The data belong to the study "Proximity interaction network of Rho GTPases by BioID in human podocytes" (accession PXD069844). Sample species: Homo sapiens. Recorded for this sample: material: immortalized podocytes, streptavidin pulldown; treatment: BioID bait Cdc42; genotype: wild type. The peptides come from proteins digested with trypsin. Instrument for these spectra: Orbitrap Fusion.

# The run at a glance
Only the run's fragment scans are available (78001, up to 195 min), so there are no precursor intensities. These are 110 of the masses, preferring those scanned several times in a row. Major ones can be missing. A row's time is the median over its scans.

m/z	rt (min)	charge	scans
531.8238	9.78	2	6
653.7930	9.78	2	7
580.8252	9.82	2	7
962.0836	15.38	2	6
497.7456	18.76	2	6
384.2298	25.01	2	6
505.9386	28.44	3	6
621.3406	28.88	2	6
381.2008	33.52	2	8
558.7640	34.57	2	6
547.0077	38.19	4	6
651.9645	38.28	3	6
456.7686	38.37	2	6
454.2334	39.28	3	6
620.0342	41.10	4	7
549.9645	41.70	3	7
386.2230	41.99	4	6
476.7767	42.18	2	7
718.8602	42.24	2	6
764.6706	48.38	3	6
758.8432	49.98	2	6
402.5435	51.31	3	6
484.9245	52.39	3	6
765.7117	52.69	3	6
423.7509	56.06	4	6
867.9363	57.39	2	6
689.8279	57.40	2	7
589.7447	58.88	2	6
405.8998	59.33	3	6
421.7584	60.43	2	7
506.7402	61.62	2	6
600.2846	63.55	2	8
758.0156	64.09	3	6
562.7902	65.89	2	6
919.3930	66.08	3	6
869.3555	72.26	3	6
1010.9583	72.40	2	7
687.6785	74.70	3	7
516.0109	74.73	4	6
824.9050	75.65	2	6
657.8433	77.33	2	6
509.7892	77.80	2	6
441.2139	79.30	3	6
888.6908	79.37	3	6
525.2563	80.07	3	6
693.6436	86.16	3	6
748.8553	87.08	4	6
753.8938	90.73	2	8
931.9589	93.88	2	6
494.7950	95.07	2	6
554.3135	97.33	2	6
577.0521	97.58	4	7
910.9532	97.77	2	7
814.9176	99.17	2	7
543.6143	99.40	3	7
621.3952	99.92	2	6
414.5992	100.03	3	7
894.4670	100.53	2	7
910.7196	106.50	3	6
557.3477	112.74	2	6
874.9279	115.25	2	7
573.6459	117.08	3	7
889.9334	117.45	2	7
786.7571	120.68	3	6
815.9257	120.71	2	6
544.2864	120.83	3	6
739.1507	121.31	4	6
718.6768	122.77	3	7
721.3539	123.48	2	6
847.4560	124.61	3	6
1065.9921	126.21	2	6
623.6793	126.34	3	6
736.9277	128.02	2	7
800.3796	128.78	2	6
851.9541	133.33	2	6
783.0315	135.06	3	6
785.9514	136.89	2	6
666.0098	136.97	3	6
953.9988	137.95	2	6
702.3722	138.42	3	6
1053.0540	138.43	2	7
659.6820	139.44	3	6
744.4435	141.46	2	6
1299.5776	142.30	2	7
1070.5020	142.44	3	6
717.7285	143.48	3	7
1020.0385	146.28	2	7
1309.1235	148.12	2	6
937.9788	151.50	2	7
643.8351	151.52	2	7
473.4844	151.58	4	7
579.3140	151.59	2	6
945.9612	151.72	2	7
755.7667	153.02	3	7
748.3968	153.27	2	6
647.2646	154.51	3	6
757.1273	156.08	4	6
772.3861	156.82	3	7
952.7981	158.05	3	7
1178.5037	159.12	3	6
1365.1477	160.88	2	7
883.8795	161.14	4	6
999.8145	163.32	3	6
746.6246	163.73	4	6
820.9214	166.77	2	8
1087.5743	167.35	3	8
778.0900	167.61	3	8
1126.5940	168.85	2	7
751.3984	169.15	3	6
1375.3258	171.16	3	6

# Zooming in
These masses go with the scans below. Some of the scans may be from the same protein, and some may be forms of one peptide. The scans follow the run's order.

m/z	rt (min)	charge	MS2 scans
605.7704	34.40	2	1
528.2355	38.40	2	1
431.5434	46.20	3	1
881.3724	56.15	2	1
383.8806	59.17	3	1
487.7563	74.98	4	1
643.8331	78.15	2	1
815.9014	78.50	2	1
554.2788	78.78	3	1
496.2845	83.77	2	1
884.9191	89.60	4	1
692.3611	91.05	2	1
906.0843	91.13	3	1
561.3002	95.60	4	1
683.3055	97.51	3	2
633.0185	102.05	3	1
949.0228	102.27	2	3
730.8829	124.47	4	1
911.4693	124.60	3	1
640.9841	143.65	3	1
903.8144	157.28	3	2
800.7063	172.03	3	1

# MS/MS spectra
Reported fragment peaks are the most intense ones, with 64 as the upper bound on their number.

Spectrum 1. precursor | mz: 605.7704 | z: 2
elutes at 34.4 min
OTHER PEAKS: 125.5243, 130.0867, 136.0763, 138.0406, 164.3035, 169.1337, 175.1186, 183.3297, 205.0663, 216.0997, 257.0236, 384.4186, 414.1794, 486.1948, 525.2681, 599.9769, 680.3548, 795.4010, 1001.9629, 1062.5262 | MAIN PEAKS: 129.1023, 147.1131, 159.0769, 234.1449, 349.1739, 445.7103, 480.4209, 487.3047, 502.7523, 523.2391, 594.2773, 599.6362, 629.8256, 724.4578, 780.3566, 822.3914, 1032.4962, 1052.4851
Ranking:
#1 TGGSQWASSDSK - 0.99
Fragment annotation:
mz,ion
780.3566,y7
594.2773,y6
523.2391,y5
129.1023,y1-H2O
234.1449,y2
159.0769,b2
349.1739,y3
147.1131,y1
445.7103,y8-H2O^2
1052.4851,y10
216.0997,b3
130.0867,y1-NH3

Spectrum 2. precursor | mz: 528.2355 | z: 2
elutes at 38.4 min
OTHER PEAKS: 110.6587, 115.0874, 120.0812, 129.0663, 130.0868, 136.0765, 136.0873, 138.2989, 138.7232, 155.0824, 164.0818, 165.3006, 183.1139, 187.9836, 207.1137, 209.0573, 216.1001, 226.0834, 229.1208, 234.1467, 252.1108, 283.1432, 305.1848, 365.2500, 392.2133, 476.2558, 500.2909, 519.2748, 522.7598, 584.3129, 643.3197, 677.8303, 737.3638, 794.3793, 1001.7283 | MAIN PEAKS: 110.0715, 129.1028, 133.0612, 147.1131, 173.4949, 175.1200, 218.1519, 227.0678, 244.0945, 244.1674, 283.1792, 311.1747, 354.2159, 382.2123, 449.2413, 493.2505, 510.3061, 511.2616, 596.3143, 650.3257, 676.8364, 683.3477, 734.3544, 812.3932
Ranking:
#1 DQESFGSASK - 0.99
Fragment annotation:
mz,ion
812.3932,y8
683.3477,y7
129.1028,y1-H2O
244.0945,b2
449.2413,y5
147.1131,y1
596.3143,y6
227.0678,b2-NH3
305.1848,y3
226.0834,b2-H2O
234.1467,y2
120.0812,immonium F
216.1001,a2
130.0868,y1-NH3
794.3793,y8-H2O
392.2133,y4

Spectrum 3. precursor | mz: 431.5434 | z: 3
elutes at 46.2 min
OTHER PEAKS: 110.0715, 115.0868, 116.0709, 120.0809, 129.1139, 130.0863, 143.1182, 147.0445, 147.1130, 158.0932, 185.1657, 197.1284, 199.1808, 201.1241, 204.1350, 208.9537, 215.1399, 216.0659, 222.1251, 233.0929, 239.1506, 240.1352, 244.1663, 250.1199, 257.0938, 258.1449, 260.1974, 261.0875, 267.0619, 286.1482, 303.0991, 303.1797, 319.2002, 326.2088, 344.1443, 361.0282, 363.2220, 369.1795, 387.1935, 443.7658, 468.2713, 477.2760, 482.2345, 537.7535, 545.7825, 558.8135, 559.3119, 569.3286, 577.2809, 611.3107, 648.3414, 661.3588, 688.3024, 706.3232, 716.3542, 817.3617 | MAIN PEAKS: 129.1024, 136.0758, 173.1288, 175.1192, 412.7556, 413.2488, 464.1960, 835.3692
Ranking:
#1 SLEKEELC(cm)QR - 0.99
Fragment annotation:
mz,ion
173.1288,a2
835.3692,y6
464.1960,y3
175.1192,y1
577.2809,y4
706.3232,y5
201.1241,b2
303.1797,y2
369.1795,internal EKE-H2O
482.2345,y7^2
537.7535,y8-H2O^2
158.0932,y1-NH3
817.3617,y6-H2O
129.1139,immonium R
387.1935,internal EKE
716.3542,b6

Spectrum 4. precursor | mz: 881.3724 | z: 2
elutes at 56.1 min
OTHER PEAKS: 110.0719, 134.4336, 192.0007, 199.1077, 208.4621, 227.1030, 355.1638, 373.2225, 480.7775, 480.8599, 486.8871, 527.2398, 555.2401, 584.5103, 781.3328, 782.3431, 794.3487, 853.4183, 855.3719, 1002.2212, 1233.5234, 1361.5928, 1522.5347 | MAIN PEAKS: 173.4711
Ranking:
#1 SSPEQSYQGDM(ox)YPTR - 0.90
Fragment annotation:
mz,ion
794.3487,y13^2
355.1638,internal PEQ
855.3719,y7
781.3328,y6-NH3
1233.5234,y10
1361.5928,y11
373.2225,y3

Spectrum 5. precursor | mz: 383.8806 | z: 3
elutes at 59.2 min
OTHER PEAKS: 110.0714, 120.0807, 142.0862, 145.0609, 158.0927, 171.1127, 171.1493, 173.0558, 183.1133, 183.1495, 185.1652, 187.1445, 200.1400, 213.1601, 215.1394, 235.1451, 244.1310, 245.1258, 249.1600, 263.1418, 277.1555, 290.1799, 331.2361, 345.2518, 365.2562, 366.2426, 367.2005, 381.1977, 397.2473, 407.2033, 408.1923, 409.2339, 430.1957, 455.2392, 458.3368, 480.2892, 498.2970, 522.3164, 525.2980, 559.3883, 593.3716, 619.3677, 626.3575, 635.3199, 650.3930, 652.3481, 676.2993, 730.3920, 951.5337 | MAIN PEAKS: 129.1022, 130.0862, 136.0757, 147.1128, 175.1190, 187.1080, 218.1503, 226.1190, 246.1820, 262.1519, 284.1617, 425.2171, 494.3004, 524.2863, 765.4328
Ranking:
#1 TPK(cm)IQVYSR - 0.75
Fragment annotation:
mz,ion
136.0757,immonium Y
425.2171,y3
175.1190,y1
262.1519,y2
524.2863,y4
765.4328,y6
652.3481,y5
635.3199,y5-NH3
245.1258,y2-NH3
397.2473,internal PK(cm)I
367.2005,b3-H2O
158.0927,y1-NH3
498.2970,b4
408.1923,y3-NH3
951.5337,y7
407.2033,y3-H2O
171.1127,a2
626.3575,b5
480.2892,b4-H2O

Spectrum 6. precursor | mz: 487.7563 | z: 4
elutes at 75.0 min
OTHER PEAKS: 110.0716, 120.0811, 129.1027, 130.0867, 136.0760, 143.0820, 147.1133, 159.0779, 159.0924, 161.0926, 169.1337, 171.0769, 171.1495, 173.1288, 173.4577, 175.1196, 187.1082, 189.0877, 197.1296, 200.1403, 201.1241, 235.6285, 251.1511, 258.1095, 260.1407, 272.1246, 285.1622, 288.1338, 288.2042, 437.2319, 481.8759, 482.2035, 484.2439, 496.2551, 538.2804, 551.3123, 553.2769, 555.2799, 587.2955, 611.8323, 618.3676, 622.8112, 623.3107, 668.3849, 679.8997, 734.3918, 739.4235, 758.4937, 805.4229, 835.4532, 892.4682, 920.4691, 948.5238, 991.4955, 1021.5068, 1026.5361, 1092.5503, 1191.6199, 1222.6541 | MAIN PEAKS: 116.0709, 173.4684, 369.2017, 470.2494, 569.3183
Ranking:
#1 STTWLHPVTGEAVVTGHR - 0.99
Fragment annotation:
mz,ion
470.2494,y4
569.3183,y5
369.2017,y3
175.1196,y1
161.0926,a2
189.0877,b2
110.0716,immonium H
668.3849,y6
285.1622,y5^2
538.2804,internal TWLH
235.6285,y4^2
555.2799,internal PVTGEA
1026.5361,y10
739.4235,y7
201.1241,internal VT
260.1407,internal TW-CO
159.0924,immonium W
611.8323,y12^2
288.1338,internal TW
272.1246,b3-H2O
171.0769,b2-H2O
251.1511,internal LH
197.1296,internal PV
169.1337,internal PV-CO
173.1288,internal VT-CO
484.2439,internal PVTGE
437.2319,internal WLH
258.1095,internal GEA
1222.6541,y12
551.3123,y5-H2O
159.0779,internal TG

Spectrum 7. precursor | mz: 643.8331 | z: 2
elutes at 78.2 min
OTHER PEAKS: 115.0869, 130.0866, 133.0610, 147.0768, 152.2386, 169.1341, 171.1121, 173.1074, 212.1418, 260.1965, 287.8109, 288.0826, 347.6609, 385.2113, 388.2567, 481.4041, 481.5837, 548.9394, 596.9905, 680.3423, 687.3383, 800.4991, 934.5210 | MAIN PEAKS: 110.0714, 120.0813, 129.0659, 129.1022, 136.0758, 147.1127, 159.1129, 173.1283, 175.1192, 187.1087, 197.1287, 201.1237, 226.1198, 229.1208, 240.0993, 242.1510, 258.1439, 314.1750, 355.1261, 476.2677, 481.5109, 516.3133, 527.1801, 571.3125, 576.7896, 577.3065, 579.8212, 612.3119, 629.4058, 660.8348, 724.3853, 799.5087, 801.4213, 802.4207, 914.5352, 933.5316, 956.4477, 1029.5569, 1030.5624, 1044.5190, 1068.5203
Ranking:
#1 EQDDGILQIQK - 0.99
Fragment annotation:
mz,ion
129.1022,y1-H2O
240.0993,b2-H2O
147.1127,y1
629.4058,y5
527.1801,b5-H2O
1030.5624,y9 13C
355.1261,b3-H2O
258.1439,y2-NH3
1029.5569,y9
914.5352,y8
516.3133,y4
799.5087,y7
130.0866,y1-NH3
388.2567,y3
288.0826,internal DDG

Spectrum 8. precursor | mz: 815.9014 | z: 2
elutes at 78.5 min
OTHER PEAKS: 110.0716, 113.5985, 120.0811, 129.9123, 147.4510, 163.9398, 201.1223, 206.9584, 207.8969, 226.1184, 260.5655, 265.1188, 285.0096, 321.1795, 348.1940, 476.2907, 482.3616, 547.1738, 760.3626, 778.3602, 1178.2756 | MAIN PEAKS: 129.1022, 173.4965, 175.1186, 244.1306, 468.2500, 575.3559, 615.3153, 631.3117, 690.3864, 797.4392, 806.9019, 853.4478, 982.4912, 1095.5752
Ranking:
#1 EYDKLEYDVTVTR - 0.99
Fragment annotation:
mz,ion
982.4912,y8
1095.5752,y9
806.9019,prec-H2O^2
853.4478,y7
631.3117,b5-H2O
575.3559,y5
244.1306,internal DK
690.3864,y6
175.1186,y1
265.1188,a2
760.3626,b6-H2O
778.3602,b6
476.2907,y4

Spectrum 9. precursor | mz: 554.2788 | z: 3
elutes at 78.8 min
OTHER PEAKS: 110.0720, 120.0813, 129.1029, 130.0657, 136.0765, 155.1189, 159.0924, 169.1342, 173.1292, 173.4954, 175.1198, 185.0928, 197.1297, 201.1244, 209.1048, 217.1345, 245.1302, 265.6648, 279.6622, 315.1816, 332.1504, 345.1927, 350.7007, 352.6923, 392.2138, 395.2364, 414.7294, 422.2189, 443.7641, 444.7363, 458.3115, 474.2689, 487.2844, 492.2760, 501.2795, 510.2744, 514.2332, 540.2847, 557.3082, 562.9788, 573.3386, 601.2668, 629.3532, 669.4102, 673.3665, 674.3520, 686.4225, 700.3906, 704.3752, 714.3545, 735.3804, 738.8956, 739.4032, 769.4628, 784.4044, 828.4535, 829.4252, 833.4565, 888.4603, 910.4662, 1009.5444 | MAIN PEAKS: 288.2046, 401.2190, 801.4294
Ranking:
#1 KNTSGWWQGELQAR - 0.50
Fragment annotation:
mz,ion
401.2190,y7^2
801.4294,y7
514.2332,b9-H2O^2
673.3665,y6
175.1198,y1
159.0924,immonium W
392.2138,y7-H2O^2
784.4044,y7-NH3

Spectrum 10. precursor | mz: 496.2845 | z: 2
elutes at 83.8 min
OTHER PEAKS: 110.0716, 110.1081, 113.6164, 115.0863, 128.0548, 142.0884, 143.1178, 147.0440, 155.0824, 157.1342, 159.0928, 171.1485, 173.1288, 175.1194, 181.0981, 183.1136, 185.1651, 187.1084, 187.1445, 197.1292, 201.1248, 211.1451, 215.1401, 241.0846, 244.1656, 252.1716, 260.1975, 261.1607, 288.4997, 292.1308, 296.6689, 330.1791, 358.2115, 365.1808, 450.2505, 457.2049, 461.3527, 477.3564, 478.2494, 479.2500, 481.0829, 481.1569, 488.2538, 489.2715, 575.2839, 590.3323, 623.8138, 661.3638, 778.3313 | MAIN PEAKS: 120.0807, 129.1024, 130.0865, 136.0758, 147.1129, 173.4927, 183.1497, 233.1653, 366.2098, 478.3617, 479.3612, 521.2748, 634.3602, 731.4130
Ranking:
#1 FLPIYNPK - 0.99
Fragment annotation:
mz,ion
120.0807,immonium F
731.4130,y6
366.2098,y6^2
233.1653,a2
521.2748,y4
136.0758,immonium Y
129.1024,y1-H2O
183.1497,internal LP-CO
147.1129,y1
634.3602,b5
130.0865,y1-NH3
244.1656,y2
358.2115,b3
488.2538,internal PIYN
211.1451,internal LP
261.1607,b2

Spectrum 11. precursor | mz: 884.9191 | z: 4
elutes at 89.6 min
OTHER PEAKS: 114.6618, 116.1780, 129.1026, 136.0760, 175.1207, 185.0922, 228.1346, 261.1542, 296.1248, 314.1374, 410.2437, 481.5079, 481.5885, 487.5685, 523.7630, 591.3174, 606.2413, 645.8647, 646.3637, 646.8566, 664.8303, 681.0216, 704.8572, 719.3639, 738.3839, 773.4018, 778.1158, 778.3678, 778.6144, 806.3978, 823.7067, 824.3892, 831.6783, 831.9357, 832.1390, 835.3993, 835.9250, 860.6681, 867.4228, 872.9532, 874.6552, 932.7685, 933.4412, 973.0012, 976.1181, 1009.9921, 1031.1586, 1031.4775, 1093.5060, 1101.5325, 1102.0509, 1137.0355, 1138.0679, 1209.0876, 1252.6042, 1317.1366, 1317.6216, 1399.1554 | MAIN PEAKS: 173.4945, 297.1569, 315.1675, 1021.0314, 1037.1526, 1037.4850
Ranking:
#1 LNSLPSEYESGSAC(cm)PAQTVHYRPINLSSSENK - 0.90
Fragment annotation:
mz,ion
1037.4850,y28^3 13C
1037.1526,y28^3
315.1675,b3
297.1569,b3-H2O
1021.0314,y18^2
1252.6042,y23^2
1317.6216,b13-H2O
228.1346,b2
1209.0876,y22^2
296.1248,internal PSE-H2O
1317.1366,y24^2
314.1374,internal PSE
410.2437,b4-H2O
681.0216,y18^3
872.9532,y15^2
1137.0355,y20^2
1101.5325,y19^2
129.1026,y1-H2O
606.2413,internal PSEYE
136.0760,immonium Y
806.3978,y22^3
261.1542,y2
932.7685,y25^3
835.3993,y23^3

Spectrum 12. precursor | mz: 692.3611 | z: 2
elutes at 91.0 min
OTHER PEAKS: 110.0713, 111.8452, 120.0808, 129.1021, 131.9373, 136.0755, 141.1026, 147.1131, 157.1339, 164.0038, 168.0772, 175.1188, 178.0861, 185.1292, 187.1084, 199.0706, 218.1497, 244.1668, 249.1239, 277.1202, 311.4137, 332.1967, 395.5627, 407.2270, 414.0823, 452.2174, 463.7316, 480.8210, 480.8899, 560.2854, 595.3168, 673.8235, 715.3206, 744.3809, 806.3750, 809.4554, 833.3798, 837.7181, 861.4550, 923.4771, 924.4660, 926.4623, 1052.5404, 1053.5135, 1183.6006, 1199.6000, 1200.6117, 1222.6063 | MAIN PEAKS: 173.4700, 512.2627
Ranking:
#1 AIFENTLSTYPK - 0.99
Fragment annotation:
mz,ion
157.1339,a2
120.0808,immonium F
129.1021,y1-H2O
136.0755,immonium Y
185.1292,b2
244.1668,y2
147.1131,y1
923.4771,y8
1052.5404,y9
1200.6117,y10 13C
595.3168,y5
332.1967,b3
407.2270,y3
1199.6000,y10
809.4554,y7

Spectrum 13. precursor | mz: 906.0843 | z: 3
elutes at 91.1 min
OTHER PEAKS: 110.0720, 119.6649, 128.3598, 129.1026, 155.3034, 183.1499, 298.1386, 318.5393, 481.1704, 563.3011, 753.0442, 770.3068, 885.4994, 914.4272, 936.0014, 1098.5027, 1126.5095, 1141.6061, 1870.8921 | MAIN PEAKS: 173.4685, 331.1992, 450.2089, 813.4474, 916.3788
Ranking:
#1 QGAESDQAEPIIC(cm)SSGAEAPANSLPSK selected as M+1 - 0.60
Fragment annotation:
mz,ion
331.1992,y3
813.4474,y8
916.3788,b9
1141.6061,y12
1126.5095,b11
770.3068,b8-NH3
129.1026,y1-H2O

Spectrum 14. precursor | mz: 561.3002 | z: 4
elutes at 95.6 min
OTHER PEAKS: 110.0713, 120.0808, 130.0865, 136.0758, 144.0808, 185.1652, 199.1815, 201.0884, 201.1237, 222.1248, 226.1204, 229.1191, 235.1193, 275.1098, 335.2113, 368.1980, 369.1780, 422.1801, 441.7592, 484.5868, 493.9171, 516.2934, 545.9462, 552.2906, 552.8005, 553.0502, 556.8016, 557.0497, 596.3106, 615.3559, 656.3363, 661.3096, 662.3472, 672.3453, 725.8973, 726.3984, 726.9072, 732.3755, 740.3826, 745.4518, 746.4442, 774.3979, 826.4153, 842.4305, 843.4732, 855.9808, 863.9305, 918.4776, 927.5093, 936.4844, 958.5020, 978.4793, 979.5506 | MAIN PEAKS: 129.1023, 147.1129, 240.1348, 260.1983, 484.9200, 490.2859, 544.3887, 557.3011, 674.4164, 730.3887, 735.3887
Ranking:
#1 EKLC(cm)FLDKVEPHATIAEIK - 0.99
Fragment annotation:
mz,ion
129.1023,y1-H2O
260.1983,y2
557.3011,prec-NH3^4 13C
490.2859,y9^2
240.1348,b2-H2O
147.1129,y1
674.4164,y6
441.7592,y8^2
557.0497,prec-NH3^4
745.4518,y7
110.0713,immonium H
556.8016,prec-H2O^4
130.0865,y1-NH3
120.0808,immonium F
662.3472,y17^3
826.4153,b14-H2O^2
918.4776,b16-H2O^2
726.3984,y13^2 13C
936.4844,y16^2
661.3096,b5-H2O
725.8973,y13^2
855.9808,y15^2
222.1248,y4-NH3^2
422.1801,internal LC(cm)F
672.3453,b11-NH3^2
774.3979,b6-H2O
979.5506,y9
740.3826,b12-H2O^2

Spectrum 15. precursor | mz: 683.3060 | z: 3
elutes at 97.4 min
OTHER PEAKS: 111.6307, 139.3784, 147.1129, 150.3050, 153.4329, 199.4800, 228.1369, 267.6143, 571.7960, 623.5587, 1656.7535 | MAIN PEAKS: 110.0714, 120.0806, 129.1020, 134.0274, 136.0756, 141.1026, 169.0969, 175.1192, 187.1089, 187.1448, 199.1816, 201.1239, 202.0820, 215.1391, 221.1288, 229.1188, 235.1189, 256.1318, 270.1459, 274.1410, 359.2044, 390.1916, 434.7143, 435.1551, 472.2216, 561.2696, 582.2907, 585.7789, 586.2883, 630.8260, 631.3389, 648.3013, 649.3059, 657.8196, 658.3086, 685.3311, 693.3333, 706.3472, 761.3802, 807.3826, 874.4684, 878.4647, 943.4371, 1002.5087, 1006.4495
Ranking:
#1 HPHDIIDDINSGAVEC(cm)PAS - 0.90
Fragment annotation:
mz,ion
693.3333,b13^2
274.1410,y3
649.3059,b12-NH3^2
943.4371,b8
235.1189,b2
435.1551,y4
807.3826,b15^2
472.2216,b8^2
110.0714,immonium H
256.1318,y3-H2O
657.8196,b12^2
585.7789,b10^2
228.1369,internal GAV

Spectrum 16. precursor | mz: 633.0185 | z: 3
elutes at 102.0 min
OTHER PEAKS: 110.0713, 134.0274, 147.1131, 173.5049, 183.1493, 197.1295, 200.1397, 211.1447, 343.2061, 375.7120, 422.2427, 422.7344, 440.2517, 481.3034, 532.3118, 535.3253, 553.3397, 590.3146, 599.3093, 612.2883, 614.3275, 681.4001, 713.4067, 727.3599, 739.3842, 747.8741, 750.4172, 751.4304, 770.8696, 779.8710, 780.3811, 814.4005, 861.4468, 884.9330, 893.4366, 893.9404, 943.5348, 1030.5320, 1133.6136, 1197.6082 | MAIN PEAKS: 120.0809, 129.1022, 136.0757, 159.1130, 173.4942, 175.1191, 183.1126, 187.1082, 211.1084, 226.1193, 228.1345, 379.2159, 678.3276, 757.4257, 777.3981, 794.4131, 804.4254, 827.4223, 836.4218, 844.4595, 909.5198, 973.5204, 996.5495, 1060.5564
Ranking:
#1 SVPAGLTLQSVSPQSLQGK - 0.90
Fragment annotation:
mz,ion
757.4257,y7
159.1130,a2
844.4595,y8
129.1022,y1-H2O
379.2159,y7^2
187.1082,b2
827.4223,y8-NH3
147.1131,y1
943.5348,y9
422.7344,y8^2
532.3118,y5
Probably mixed in: LNLSC(cm)IHSPVVNELM(ox)R, 3+, precursor 633.65. Ions: y1 175.1191, b2 228.1345, y5 678.3276, y6 777.3981, y8 973.5204, y9 1060.5564, y10 1197.6082

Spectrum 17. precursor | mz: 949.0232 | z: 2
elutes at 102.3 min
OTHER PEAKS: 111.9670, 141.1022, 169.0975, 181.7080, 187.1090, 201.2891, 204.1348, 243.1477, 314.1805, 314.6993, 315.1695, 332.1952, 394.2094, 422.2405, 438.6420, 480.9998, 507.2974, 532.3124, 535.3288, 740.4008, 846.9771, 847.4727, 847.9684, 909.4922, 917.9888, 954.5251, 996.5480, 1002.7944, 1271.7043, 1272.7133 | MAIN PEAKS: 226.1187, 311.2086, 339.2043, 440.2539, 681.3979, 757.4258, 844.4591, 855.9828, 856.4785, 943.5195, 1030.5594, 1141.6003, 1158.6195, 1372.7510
Same neutral mass as scan 16, in a different charge state and at about the same time. The peaks in common include that scan's b2, y5, y7, y8 and y9.
Ranking:
#1 SVPAGLTLQSVSPQSLQGK - 0.99
Fragment annotation:
mz,ion
856.4785,y17^2 13C
757.4258,y7
844.4591,y8
1030.5594,y10
855.9828,y17^2
339.2043,internal PAGL
226.1187,internal PQ
1372.7510,y13
943.5195,y9
1141.6003,y11-NH3
440.2539,internal PAGLT
1158.6195,y11
532.3124,y5
332.1952,y3
204.1348,y2
847.9684,y17-NH3^2 13C
394.2094,b5-H2O
1272.7133,y12 13C
847.4727,y17-NH3^2
1271.7043,y12
169.0975,b2-H2O
507.2974,b6-H2O
315.1695,y3-NH3
846.9771,y17-H2O^2
954.5251,b10
740.4008,y7-NH3
187.1090,b2

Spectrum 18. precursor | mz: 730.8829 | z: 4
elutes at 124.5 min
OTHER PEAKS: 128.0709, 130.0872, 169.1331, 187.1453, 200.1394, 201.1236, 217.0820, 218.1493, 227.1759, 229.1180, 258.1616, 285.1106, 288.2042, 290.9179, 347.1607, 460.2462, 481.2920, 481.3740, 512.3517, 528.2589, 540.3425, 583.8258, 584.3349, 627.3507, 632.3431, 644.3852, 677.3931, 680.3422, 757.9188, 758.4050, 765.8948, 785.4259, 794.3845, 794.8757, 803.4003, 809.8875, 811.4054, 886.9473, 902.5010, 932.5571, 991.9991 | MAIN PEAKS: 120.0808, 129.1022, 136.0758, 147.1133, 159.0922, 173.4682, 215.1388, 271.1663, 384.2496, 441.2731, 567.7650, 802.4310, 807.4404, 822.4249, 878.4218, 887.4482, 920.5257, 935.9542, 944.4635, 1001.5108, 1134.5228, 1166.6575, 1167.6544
Ranking:
#1 KPTGLFYLLDEESNFPHATSQTLLAK - 0.90
Fragment annotation:
mz,ion
807.4404,b7
920.5257,b8
120.0808,immonium F
136.0758,immonium Y
129.1022,y1-H2O
944.4635,y17^2
1167.6544,y11 13C
1166.6575,y11
878.4218,y16-NH3^2
935.9542,y17-NH3^2
887.4482,y16^2 13C
147.1133,y1
822.4249,y15^2
644.3852,b6
130.0872,y1-NH3
627.3507,b6-NH3
583.8258,y11^2
886.9473,y16^2
991.9991,y18-H2O^2
932.5571,y9
218.1493,y2
201.1236,y2-NH3
200.1394,y2-H2O

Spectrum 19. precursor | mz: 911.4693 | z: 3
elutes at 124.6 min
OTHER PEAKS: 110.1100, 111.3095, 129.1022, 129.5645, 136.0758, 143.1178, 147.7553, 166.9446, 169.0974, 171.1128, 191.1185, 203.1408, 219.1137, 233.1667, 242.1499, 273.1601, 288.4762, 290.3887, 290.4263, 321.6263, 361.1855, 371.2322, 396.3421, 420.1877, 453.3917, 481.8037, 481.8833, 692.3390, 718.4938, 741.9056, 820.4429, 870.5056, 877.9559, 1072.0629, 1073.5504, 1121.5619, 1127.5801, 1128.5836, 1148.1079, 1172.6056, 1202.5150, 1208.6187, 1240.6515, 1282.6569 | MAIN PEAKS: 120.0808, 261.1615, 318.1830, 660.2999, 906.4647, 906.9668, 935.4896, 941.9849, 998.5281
Ranking:
#1 VAFASNFLAGDASLQIEPLKPSDEGR - 0.99
Fragment annotation:
mz,ion
998.5281,y9
941.9849,y18^2
906.9668,y17^2 13C
660.2999,y6
906.4647,y17^2
120.0808,immonium F
318.1830,b3
261.1615,internal FL
361.1855,y3
1172.6056,y22^2
171.1128,b2
1072.0629,y20^2
1128.5836,y10 13C
820.4429,y15^2
1127.5801,y10
877.9559,y16^2
1240.6515,y11
242.1499,internal LQ
191.1185,internal AF-CO
219.1137,internal AF
143.1178,a2
233.1667,internal FL-CO
420.1877,internal FASN

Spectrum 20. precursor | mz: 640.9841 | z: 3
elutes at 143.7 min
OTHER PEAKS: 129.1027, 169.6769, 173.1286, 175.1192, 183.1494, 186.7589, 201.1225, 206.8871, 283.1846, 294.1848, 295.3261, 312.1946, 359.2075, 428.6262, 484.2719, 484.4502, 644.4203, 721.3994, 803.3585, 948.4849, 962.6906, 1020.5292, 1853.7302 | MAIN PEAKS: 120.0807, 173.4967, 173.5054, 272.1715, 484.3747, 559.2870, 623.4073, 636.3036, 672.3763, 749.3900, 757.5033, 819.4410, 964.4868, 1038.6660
Ranking:
#1 LTC(cm)EGAVAVAEFIAESPR - 0.90
Fragment annotation:
mz,ion
559.2870,y5
120.0807,immonium F
672.3763,y6
819.4410,y7
272.1715,y2
175.1192,y1
803.3585,b8
948.4849,y8
359.2075,y3

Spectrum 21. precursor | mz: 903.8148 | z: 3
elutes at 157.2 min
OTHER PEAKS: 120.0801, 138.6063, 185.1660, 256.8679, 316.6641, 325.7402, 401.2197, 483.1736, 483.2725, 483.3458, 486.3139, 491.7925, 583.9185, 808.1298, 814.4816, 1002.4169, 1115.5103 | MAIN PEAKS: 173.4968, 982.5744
Ranking:
#1 LQC(cm)ENVQEIPVFGIVPAIIQTPSR - 0.60
Fragment annotation:
mz,ion
982.5744,y9
483.2725,y9-NH3^2
814.4816,y7
1115.5103,b9
491.7925,y9^2
401.2197,internal PVFG
1002.4169,b8
120.0801,immonium F

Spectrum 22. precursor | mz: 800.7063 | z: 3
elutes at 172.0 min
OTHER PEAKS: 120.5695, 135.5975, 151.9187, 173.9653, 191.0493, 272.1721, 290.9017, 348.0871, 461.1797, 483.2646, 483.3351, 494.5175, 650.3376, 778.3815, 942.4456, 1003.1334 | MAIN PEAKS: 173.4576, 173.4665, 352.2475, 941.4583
Ranking:
#1 GC(cm)ELVDLADEVASVYQSYQPR - 0.90
Fragment annotation:
mz,ion
941.4583,y7
778.3815,y6
650.3376,y5
272.1721,y2
348.0871,b3
191.0493,a2

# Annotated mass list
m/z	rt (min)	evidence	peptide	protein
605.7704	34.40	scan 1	TGGSQWASSDSK	FAM83G
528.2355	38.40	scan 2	DQESFGSASK	ITSN2
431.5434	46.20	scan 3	SLEKEELC(cm)QR	ITSN2
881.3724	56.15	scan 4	SSPEQSYQGDM(ox)YPTR	GPRC5C
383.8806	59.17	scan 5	TPK(cm)IQVYSR (uncertain)	B2M, if the peptide is right
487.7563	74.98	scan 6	STTWLHPVTGEAVVTGHR	PLEKHA5
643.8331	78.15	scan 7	EQDDGILQIQK	MTMR12
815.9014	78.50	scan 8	EYDKLEYDVTVTR	PLEKHA5
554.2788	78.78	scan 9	KNTSGWWQGELQAR (uncertain)	ITSN2, if the peptide is right
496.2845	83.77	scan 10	FLPIYNPK	MYO9B (or a close relative)
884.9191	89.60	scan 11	LNSLPSEYESGSAC(cm)PAQTVHYRPINLSSSENK	PLEKHA5
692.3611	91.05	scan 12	AIFENTLSTYPK	PDCD11
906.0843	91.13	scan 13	QGAESDQAEPIIC(cm)SSGAEAPANSLPSK selected as M+1 (uncertain)	MAVS, if the peptide is right
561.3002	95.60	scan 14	EKLC(cm)FLDKVEPHATIAEIK	TECR
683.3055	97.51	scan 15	HPHDIIDDINSGAVEC(cm)PAS	RPL12
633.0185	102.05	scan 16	SVPAGLTLQSVSPQSLQGK	PLEKHA5
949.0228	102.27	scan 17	SVPAGLTLQSVSPQSLQGK	PLEKHA5
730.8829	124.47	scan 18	KPTGLFYLLDEESNFPHATSQTLLAK	MYO9B
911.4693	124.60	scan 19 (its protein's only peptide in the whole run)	VAFASNFLAGDASLQIEPLKPSDEGR	CLMP (rests on one peptide)
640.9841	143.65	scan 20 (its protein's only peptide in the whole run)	LTC(cm)EGAVAVAEFIAESPR	PPP1R37 (rests on one peptide)
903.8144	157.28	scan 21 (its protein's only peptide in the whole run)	LQC(cm)ENVQEIPVFGIVPAIIQTPSR (uncertain)	ADAM9, if the peptide is right (rests on one peptide)
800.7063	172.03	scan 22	GC(cm)ELVDLADEVASVYQSYQPR	MAVS

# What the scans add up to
- Scans 2 and 3: 2 peptides of Intersectin-2 (ITSN2, Q9NZM3). These scans cover residues 585-594 and 1038-1047 of its 1697 residues. Scan 9 may belong here too.
- Scans 6, 8, 11, 16 and 17: 4 peptides of Pleckstrin homology domain-containing family A member 5 (PLEKHA5, Q9HAU0). These scans cover residues 35-52, 346-377, 596-614 and 721-733 of its 1116 residues.
- Scans 10 and 18: 2 peptides of Unconventional myosin-IXb (MYO9B, Q13459). These scans cover residues 191-198 and 585-610 of its 2157 residues. 1 of the peptides could also come from a close relative.